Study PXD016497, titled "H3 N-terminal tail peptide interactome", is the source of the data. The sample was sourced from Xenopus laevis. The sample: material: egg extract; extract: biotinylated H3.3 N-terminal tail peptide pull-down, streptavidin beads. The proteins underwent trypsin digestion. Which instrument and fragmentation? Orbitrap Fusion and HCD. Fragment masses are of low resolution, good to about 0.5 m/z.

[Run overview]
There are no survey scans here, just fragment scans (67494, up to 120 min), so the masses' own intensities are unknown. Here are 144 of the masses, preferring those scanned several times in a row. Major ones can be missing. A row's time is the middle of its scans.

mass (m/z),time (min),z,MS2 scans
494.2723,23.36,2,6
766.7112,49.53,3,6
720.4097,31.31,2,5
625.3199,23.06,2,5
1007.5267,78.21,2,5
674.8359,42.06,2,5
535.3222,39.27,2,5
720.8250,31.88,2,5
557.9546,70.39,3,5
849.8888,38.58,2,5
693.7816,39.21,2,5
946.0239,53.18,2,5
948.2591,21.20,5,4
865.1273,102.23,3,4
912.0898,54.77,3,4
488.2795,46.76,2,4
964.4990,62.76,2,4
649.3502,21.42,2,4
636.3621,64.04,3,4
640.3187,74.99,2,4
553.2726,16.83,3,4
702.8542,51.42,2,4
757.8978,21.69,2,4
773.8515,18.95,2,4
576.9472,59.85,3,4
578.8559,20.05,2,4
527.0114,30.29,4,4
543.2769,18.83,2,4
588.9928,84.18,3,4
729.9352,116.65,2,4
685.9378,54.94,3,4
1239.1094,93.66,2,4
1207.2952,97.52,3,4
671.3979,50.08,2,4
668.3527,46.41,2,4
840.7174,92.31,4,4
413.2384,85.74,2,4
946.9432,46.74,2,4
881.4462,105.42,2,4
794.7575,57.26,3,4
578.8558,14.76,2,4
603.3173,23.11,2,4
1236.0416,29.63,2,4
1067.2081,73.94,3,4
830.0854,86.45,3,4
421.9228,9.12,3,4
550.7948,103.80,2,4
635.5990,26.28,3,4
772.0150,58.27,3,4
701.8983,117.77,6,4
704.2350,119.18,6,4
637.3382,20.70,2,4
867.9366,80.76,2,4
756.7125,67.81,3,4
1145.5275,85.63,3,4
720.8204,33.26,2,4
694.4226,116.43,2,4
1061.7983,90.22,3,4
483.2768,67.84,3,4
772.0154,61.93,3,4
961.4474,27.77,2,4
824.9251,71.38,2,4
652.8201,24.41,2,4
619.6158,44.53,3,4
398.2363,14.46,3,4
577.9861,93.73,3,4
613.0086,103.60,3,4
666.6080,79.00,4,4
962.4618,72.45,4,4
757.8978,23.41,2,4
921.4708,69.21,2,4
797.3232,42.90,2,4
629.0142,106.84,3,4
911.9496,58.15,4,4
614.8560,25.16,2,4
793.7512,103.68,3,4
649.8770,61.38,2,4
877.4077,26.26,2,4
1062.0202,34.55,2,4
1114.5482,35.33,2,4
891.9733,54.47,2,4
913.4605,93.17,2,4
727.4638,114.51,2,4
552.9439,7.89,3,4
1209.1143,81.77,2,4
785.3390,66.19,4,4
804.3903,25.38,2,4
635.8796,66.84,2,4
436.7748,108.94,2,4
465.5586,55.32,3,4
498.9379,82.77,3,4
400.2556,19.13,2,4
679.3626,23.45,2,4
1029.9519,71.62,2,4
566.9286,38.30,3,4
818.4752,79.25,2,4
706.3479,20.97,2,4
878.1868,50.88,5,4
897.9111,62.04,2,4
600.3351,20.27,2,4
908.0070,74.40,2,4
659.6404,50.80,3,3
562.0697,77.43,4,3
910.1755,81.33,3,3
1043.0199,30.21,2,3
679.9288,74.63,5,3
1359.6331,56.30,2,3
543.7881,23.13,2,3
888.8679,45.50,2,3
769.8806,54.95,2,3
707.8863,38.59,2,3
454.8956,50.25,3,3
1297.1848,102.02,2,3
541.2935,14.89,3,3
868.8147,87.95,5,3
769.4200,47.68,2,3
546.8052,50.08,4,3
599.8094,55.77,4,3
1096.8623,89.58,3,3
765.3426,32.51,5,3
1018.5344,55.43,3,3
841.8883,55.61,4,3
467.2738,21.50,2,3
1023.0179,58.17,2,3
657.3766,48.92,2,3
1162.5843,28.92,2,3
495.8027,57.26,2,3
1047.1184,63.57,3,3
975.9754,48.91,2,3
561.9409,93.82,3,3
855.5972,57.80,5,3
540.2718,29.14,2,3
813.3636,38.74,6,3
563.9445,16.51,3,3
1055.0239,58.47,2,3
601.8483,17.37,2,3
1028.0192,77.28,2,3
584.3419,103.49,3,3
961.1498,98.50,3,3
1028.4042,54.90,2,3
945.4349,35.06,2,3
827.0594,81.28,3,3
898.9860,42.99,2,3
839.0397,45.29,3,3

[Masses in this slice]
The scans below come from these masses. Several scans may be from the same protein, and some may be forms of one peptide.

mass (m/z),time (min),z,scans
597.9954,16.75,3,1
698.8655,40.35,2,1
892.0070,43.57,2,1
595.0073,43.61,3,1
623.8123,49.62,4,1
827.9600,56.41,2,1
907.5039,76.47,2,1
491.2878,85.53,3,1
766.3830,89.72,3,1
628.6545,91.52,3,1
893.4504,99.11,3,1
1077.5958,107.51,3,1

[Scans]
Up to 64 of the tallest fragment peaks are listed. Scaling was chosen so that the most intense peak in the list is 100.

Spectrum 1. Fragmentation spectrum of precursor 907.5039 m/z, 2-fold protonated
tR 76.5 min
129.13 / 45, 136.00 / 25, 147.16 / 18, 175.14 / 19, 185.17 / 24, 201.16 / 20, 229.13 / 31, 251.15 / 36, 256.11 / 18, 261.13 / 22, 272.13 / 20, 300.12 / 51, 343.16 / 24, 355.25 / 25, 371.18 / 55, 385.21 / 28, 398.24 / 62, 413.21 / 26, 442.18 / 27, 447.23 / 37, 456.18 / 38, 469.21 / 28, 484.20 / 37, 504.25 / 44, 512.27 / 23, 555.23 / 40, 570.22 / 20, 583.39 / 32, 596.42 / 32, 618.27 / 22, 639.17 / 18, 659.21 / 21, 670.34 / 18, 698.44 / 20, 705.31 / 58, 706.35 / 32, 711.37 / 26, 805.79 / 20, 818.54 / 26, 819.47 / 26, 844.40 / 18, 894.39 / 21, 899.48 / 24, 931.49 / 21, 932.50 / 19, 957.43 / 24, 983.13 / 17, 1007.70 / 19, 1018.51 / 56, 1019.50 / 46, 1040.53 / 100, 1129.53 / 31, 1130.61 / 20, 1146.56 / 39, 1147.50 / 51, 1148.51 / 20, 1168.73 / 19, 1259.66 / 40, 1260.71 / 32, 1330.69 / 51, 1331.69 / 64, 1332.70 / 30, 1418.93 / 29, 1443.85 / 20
Assignments: {"y7": 705.31, "y10": 1018.51, "b4": 371.18, "y13": 1330.69, "b3": 300.12, "y10 isotope": 1019.50, "y1-H2O": 129.13, "y5": 504.25, "y12": 1259.66, "b6": 555.23, "y11": 1146.56, "b5": 484.20, "y12 isotope": 1260.71, "y7 isotope": 706.35, "b2": 229.13, "y8": 818.54, "precursor-NH3++": 899.48, "a4": 343.16, "y6": 618.27, "y9": 931.49, "a3 or y3-NH3": 272.13, "y14": 1443.85, "a2 or y2-NH3": 201.16, "y1": 147.16}
Proposed sequence: VEAAIALQSLISNQSAAK (confidence 99%)

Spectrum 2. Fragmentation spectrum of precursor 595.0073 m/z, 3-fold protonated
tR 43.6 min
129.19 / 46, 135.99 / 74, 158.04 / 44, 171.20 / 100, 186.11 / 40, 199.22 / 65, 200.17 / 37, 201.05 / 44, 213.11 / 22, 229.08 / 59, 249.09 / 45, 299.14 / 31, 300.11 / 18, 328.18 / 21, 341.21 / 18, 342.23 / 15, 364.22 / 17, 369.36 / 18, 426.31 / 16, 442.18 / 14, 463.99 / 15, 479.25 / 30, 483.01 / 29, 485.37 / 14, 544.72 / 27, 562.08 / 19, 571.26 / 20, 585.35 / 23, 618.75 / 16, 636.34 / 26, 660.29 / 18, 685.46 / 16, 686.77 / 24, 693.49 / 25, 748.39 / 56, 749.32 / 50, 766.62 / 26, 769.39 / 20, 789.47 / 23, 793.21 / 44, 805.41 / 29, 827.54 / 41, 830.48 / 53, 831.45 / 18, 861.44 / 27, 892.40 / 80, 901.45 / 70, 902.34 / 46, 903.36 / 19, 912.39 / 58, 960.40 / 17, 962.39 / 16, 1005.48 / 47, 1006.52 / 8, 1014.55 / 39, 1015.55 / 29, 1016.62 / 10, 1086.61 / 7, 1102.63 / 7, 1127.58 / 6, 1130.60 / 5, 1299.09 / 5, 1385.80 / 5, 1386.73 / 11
Assignments: {"a2": 171.20, "y9": 901.45, "b2": 199.22, "y8": 830.48, "y9 isotope": 902.34, "y16++": 793.21, "y10": 1014.55, "y10 isotope": 1015.55, "y14++": 693.49, "y3-H2O": 328.18, "y5-H2O": 571.26, "b8": 769.39, "y17+++ or b12++": 562.08, "y8 isotope": 831.45, "y6": 660.29, "b5": 485.37, "b9++ or y9-H2O++": 442.18, "y11": 1127.58, "y14": 1385.80}
Proposed sequence: VVAQSGNIIAGIANEAKK (confidence 90%)

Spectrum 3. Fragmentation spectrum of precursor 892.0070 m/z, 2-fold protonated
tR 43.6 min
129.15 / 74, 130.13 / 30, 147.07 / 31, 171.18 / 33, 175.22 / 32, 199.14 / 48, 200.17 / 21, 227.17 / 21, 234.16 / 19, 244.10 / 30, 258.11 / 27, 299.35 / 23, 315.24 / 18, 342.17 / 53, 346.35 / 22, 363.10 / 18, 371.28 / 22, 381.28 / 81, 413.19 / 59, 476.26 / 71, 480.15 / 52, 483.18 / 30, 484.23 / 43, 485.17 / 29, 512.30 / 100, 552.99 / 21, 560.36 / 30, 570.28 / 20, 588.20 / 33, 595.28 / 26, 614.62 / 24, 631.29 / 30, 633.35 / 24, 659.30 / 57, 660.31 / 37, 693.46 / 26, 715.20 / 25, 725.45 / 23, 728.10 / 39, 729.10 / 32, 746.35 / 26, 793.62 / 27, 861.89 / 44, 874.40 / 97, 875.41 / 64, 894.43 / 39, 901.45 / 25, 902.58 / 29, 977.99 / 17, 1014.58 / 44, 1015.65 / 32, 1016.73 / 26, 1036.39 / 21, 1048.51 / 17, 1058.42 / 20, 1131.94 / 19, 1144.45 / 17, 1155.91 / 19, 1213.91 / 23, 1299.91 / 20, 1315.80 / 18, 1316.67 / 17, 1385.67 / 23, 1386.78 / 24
Same neutral mass as scan 2, at another charge and at about the same time. Shared peaks include scan 2's b2, y9, y10, y14 and y14++.
Assignments: {"b4-NH3": 381.28, "y1-H2O": 129.15, "b2": 199.14, "y10": 1014.58, "a2": 171.18, "y10 isotope": 1015.65, "y1": 147.07, "y2-NH3": 258.11, "y14++": 693.46, "y9": 901.45, "y14 isotope": 1386.78, "y14": 1385.67, "y3": 346.35}
Proposed sequence: VVAQSGNIIAGIANEAKK (confidence 90%)

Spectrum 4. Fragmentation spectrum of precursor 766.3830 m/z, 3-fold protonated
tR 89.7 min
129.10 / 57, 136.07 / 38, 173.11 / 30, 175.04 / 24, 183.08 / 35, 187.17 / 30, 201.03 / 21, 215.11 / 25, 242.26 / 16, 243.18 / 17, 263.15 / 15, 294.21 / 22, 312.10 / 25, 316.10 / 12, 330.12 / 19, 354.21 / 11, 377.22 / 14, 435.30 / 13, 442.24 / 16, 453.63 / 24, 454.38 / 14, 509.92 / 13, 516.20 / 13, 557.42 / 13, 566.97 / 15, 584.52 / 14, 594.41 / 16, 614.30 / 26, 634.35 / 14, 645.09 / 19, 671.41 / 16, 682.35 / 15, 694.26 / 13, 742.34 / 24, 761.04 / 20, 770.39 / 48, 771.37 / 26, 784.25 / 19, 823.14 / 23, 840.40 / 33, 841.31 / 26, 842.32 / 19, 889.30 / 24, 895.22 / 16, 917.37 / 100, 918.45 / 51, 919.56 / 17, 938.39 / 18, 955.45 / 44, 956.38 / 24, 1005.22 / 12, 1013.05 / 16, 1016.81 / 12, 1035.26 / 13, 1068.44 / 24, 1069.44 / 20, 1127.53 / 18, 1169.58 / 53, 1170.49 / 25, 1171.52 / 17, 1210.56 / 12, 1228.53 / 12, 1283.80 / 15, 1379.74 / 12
Assignments: {"b8": 917.37, "y10": 1169.58, "b8 isotope": 918.45, "b7": 770.39, "y8": 955.45, "y7": 840.40, "b7 isotope": 771.37, "b5": 614.30, "y10 isotope": 1170.49, "y8 isotope": 956.38, "y1": 175.04, "y9": 1068.44, "a7": 742.34, "y9 isotope": 1069.44, "b10": 1127.53, "y8-NH3": 938.39, "b6 or b12++": 671.41, "y3": 435.30, "y12": 1379.74, "b11": 1228.53}
Proposed sequence: NVREDGVFPITIDNTCSLFR isolated at M+1 (confidence 98%)

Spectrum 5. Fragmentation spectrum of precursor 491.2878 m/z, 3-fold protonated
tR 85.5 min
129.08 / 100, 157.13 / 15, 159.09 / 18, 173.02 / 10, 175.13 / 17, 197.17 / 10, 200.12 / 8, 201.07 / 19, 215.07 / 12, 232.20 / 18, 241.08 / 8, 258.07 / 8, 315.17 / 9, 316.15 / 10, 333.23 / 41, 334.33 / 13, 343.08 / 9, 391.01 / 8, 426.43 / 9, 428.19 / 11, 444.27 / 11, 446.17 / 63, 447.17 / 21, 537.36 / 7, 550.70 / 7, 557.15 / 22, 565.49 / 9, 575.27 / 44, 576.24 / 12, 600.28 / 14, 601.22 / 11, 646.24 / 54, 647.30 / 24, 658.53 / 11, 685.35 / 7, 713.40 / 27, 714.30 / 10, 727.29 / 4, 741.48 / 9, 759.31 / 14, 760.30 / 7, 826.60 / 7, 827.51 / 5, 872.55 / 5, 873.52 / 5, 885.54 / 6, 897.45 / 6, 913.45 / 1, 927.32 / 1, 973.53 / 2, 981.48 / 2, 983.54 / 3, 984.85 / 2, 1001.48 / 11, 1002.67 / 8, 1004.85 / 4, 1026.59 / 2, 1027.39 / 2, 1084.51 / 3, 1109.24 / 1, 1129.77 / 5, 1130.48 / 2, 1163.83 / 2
Assignments: {"a2": 129.08, "y4": 446.17, "y6": 646.24, "y5": 575.27, "y3": 333.23, "b7": 713.40, "y6 isotope": 647.30, "y4 isotope": 447.17, "y2": 232.20, "y1": 175.13, "b2": 157.13, "b6": 600.28, "y7": 759.31, "y2-NH3": 215.07, "y5 isotope": 576.24, "y12++": 658.53, "y9": 1001.48, "y3-NH3": 316.15, "b7 isotope": 714.30, "y10++": 565.49, "y3-H2O or a4": 315.17, "b4": 343.08, "y9 isotope": 1002.67, "y7 isotope": 760.30, "b8": 826.60, "b9": 897.45, "y8": 872.55, "y10": 1129.77, "y9-H2O": 983.54, "b10": 1026.59}
Proposed sequence: GVSVKEILAELTGR (confidence 99%)

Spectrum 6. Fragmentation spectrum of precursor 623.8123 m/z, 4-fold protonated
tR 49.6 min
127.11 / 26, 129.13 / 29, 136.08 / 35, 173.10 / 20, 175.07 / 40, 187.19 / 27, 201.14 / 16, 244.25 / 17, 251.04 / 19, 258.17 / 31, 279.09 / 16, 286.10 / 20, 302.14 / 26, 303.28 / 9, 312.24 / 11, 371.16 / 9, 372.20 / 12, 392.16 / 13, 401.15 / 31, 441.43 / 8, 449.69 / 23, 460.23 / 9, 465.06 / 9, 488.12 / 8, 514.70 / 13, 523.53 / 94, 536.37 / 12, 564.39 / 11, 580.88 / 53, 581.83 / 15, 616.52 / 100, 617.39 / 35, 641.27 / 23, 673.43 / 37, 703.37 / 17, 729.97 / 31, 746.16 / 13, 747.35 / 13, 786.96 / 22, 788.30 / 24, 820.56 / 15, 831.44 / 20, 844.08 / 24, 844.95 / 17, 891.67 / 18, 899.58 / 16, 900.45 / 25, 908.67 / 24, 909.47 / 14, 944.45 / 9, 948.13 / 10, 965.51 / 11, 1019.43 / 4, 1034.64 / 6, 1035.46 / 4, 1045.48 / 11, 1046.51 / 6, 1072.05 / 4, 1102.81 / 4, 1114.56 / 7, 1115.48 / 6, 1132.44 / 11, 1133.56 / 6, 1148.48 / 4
Assignments: {"y10++": 616.52, "y8++": 523.53, "y9++": 580.88, "y1": 175.07, "Imm-Y": 136.08, "y12++": 729.97, "a2": 258.17, "b3": 401.15, "y15++": 908.67, "b6-H2O": 788.30, "y14++": 844.08, "y7++": 449.69, "y13++": 786.96, "b2": 286.10, "y15-H2O++": 899.58, "b4": 564.39, "y8": 1045.48, "y2": 312.24, "b8": 1034.64, "b8 isotope": 1035.46, "b9": 1148.48}
Proposed sequence: VWDYIENNNLADFPRPVHHR (confidence 99%)

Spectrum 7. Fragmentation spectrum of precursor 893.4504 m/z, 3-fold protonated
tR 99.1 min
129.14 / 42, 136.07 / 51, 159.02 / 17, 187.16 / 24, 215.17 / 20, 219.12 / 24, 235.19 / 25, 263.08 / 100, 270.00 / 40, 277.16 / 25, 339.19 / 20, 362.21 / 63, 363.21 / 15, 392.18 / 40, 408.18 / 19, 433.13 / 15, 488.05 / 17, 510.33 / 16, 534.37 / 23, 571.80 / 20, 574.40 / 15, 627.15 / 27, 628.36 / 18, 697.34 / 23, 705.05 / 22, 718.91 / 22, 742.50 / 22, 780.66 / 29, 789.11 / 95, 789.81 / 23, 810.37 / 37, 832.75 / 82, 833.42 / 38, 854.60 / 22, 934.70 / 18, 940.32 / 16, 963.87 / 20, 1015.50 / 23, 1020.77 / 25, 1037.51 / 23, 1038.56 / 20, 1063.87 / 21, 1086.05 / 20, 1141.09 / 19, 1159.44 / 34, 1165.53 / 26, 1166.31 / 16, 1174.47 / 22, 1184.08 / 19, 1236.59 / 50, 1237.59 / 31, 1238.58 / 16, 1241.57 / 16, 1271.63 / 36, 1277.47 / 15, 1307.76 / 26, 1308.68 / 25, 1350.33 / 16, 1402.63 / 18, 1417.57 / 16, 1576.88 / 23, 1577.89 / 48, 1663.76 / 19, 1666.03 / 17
Assignments: {"b2": 263.08, "y15++": 789.11, "y16++": 832.75, "y3 or b3": 362.21, "Imm-Y": 136.07, "y11": 1236.59, "y1-H2O": 129.14, "y7": 810.37, "y21++ or b21++": 1159.44, "y11 isotope": 1237.59, "y10": 1165.53, "y12": 1307.76, "y12 isotope": 1308.68, "a2": 235.19, "b8": 1015.50, "y15": 1576.88, "y6": 697.34, "y9": 1037.51, "y5": 534.37, "y13++": 705.05, "y18++": 963.87, "y20++": 1086.05, "y16": 1663.76, "y4": 433.13}
Proposed sequence: FDVFEDYVSPATAAQNLLYTASKK (confidence 99%)

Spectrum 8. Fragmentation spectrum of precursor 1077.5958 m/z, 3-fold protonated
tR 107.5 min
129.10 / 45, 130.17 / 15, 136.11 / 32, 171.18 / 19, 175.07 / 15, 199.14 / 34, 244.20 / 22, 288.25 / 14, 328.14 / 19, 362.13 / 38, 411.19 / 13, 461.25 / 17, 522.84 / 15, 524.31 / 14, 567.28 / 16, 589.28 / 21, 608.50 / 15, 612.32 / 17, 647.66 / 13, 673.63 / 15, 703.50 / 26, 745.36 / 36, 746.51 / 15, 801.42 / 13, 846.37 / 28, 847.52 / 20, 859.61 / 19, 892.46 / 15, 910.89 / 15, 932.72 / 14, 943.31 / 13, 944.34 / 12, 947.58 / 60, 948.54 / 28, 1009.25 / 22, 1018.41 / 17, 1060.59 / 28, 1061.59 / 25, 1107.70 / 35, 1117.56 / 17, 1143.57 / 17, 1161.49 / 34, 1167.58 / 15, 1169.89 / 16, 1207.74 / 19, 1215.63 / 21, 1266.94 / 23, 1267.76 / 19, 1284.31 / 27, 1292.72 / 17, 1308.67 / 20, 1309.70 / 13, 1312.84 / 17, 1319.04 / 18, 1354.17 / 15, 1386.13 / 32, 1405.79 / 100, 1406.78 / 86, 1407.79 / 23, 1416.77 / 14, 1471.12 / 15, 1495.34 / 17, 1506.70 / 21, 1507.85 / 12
Assignments: {"y13": 1405.79, "y13 isotope": 1406.78, "y9": 947.58, "b3": 362.13, "y7": 745.36, "b2": 199.14, "y26++": 1386.13, "Imm-Y": 136.11, "y9 isotope": 948.54, "y8": 846.37, "y10": 1060.59, "y13++": 703.50, "y5": 589.28, "y14": 1506.70, "b11": 1215.63, "y12": 1308.67, "a2": 171.18, "y11": 1207.74, "b4": 461.25, "b11++": 608.50, "y1": 175.07, "y7 isotope": 746.51, "y2": 288.25, "y12 isotope": 1309.70, "y14 isotope": 1507.85}
Proposed sequence: VVYVFGPPVKEPPTDVTPTFLTTGVLSTLR (confidence 99%)

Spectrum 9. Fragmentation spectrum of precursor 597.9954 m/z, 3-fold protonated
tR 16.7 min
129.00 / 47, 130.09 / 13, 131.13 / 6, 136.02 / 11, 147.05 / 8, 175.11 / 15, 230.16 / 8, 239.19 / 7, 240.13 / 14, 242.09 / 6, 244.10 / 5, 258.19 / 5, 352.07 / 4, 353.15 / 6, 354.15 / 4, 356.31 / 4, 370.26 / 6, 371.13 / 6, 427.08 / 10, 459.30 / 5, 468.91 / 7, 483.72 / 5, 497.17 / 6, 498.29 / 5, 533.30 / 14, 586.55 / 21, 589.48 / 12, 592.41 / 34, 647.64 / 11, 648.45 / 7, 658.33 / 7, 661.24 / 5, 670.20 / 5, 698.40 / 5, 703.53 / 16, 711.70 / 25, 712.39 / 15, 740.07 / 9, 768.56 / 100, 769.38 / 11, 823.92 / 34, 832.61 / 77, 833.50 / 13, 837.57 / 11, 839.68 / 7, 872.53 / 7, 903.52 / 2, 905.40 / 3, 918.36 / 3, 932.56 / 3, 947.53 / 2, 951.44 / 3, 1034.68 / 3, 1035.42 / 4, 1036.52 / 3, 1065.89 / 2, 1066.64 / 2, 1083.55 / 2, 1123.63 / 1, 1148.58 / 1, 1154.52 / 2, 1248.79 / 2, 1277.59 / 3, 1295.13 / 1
Assignments: {"y12++": 768.56, "y13++": 832.61, "b2++": 129.00, "y13-H2O++ or y13-NH3++": 823.92, "precursor-H2O+++": 592.41, "y11++": 711.70, "y1": 175.11, "b2-NH3": 240.13, "Imm-Y": 136.02, "y10++": 647.64, "y3++": 230.16, "b2-H2O": 239.19, "b3-NH3": 353.15, "b3": 370.26, "y3": 459.30, "b7": 903.52}
Proposed sequence: KQLQEIYTLSEQRR (confidence 99%)

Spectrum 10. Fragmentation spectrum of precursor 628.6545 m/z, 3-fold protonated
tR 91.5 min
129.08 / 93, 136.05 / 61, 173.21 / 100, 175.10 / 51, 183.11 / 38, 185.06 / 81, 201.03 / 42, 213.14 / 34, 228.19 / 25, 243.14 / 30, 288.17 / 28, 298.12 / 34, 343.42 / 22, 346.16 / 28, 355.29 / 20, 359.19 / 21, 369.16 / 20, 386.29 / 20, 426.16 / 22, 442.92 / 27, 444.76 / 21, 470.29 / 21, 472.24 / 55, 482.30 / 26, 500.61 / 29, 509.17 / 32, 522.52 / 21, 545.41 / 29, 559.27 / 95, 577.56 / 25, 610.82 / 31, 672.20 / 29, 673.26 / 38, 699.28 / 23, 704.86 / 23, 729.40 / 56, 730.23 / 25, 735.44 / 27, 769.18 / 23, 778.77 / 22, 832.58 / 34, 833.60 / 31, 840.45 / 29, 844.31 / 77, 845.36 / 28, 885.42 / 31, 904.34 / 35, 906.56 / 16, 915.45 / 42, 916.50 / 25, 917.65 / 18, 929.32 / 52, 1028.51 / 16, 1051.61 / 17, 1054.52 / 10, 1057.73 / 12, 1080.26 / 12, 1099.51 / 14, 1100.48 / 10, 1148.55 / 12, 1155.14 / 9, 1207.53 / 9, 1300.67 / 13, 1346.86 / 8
Assignments: {"a2": 173.21, "y5": 559.27, "y8": 844.31, "y7": 729.40, "y4": 472.24, "y1": 175.10, "b2": 201.03, "y9": 915.45, "b2-H2O": 183.11, "y6": 672.20, "y8 isotope": 845.36, "y7 isotope": 730.23, "y9 isotope": 916.50, "y14++": 699.28, "a3": 359.19, "b4-H2O": 470.29, "b3-H2O": 369.16, "y10": 1028.51, "y11": 1099.51, "y11 isotope": 1100.48}
Proposed sequence: SIWTPAEALADGLSPEAR (confidence 99%)

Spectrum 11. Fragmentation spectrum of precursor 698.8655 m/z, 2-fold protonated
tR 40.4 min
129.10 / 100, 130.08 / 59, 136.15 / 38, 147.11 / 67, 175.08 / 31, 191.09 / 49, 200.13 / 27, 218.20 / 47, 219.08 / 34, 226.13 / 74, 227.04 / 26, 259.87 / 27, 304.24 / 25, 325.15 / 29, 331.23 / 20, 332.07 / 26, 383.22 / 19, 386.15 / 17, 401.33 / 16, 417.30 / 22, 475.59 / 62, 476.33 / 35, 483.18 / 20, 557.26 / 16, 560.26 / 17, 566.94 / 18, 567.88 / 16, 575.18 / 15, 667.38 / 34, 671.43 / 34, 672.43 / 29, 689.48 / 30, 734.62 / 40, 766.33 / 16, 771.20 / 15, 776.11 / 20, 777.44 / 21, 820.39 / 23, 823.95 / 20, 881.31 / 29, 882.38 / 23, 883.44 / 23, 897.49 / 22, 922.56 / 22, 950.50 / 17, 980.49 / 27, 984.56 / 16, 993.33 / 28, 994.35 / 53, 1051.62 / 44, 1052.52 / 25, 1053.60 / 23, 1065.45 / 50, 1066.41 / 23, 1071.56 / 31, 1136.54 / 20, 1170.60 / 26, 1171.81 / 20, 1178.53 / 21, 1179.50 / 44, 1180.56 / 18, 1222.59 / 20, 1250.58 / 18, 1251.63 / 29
Assignments: {"y1-H2O": 129.10, "y1": 147.11, "y8++": 475.59, "y9": 1065.45, "a2": 191.09, "y2": 218.20, "b9": 1051.62, "b10": 1179.50, "Imm-Y": 136.15, "b7": 881.31, "b8": 980.49, "y2-H2O": 200.13, "b3": 332.07, "b9 isotope": 1052.52, "a3": 304.24, "y9 isotope": 1066.41, "y4": 417.30, "y10": 1178.53, "b10 isotope": 1180.56, "b11": 1250.58, "y8": 950.50, "b6": 766.33}
Proposed sequence: AFLDYRDVAQAK (confidence 99%)

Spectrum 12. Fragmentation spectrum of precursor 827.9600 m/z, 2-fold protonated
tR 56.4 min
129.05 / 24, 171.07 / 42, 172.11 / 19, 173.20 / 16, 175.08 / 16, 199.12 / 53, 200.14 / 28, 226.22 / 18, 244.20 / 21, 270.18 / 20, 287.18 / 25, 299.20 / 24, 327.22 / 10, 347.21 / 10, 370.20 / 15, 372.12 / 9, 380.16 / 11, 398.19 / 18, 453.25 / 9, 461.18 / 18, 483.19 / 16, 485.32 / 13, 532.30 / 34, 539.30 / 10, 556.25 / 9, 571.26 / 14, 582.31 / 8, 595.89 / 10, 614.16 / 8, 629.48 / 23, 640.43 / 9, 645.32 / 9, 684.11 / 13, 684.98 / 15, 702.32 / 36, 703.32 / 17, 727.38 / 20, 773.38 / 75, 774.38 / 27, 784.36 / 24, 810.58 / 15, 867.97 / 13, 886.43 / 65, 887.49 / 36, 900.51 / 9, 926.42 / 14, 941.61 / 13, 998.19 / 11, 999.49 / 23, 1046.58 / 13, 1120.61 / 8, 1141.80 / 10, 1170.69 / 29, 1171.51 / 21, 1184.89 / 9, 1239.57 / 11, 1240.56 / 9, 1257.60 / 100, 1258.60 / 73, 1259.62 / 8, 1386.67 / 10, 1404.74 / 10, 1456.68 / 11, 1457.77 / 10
Against scan 3, the neutral mass is about 128.09 Da lighter. Shared peaks include that scan's b2. Moved by the same mass, divided by the ion's charge: scan 3's y9 to 773.38 (y8 here), y10 to 886.43 (y9 here), y14 to 1257.60 (y13 here), y14++ to 629.48 (y13++ here).
Assignments: {"y13": 1257.60, "y8": 773.38, "y13 isotope": 1258.60, "y9": 886.43, "b2": 199.12, "a2": 171.07, "y9 isotope": 887.49, "y7": 702.32, "y5": 532.30, "y12": 1170.69, "y8 isotope": 774.38, "y1-H2O": 129.05, "y13++": 629.48, "y10": 999.49, "y12 isotope": 1171.51, "b3": 270.18, "y4": 461.18, "b4": 398.19, "y7 isotope": 703.32, "a4": 370.20, "b5": 485.32, "y15": 1456.68, "b4-H2O": 380.16, "y15 isotope": 1457.77, "y3": 347.21, "y6": 645.32}
Proposed sequence: VVAQSGNIIAGIANEAK (confidence 99%)

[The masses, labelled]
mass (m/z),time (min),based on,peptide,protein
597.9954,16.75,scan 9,KQLQEIYTLSEQRR,ipo8.L
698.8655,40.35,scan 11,AFLDYRDVAQAK,mthfsd
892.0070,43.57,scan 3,VVAQSGNIIAGIANEAKK,gmps.L
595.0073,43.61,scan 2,VVAQSGNIIAGIANEAKK,gmps.L
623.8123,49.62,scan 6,VWDYIENNNLADFPRPVHHR,mthfsd
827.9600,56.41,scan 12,VVAQSGNIIAGIANEAK,gmps.L
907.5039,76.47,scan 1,VEAAIALQSLISNQSAAK,ipo8.L
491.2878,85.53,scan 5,GVSVKEILAELTGR,pdha1.L
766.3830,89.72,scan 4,NVREDGVFPITIDNTCSLFR isolated at M+1,gmps.L
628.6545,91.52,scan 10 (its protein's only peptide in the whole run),SIWTPAEALADGLSPEAR,Rab9 effector protein with kelch motifs (A0A8J0V5S0) (rests on one peptide)
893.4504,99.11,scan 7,FDVFEDYVSPATAAQNLLYTASKK,ipo8.L
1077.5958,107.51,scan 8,VVYVFGPPVKEPPTDVTPTFLTTGVLSTLR,gmps.L

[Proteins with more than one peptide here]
- Scans 1, 7 and 9: 3 peptides of Importin-8-like (ipo8.L, A0A8J0UPV6). These scans cover residues 381-404, 516-533 and 985-998 of its 1023 residues.
- Scans 2, 3, 4, 8 and 12: 4 peptides of GMP synthase [glutamine-hydrolyzing] (gmps.L, A0A1L8GAB6). These scans cover residues 188-207, 232-249 and 626-655 of its 759 residues.
- Scans 6 and 11: 2 peptides of Methenyltetrahydrofolate synthase domain-containing protein (mthfsd, Q52L34). These scans cover residues 20-39 and 350-361 of its 415 residues.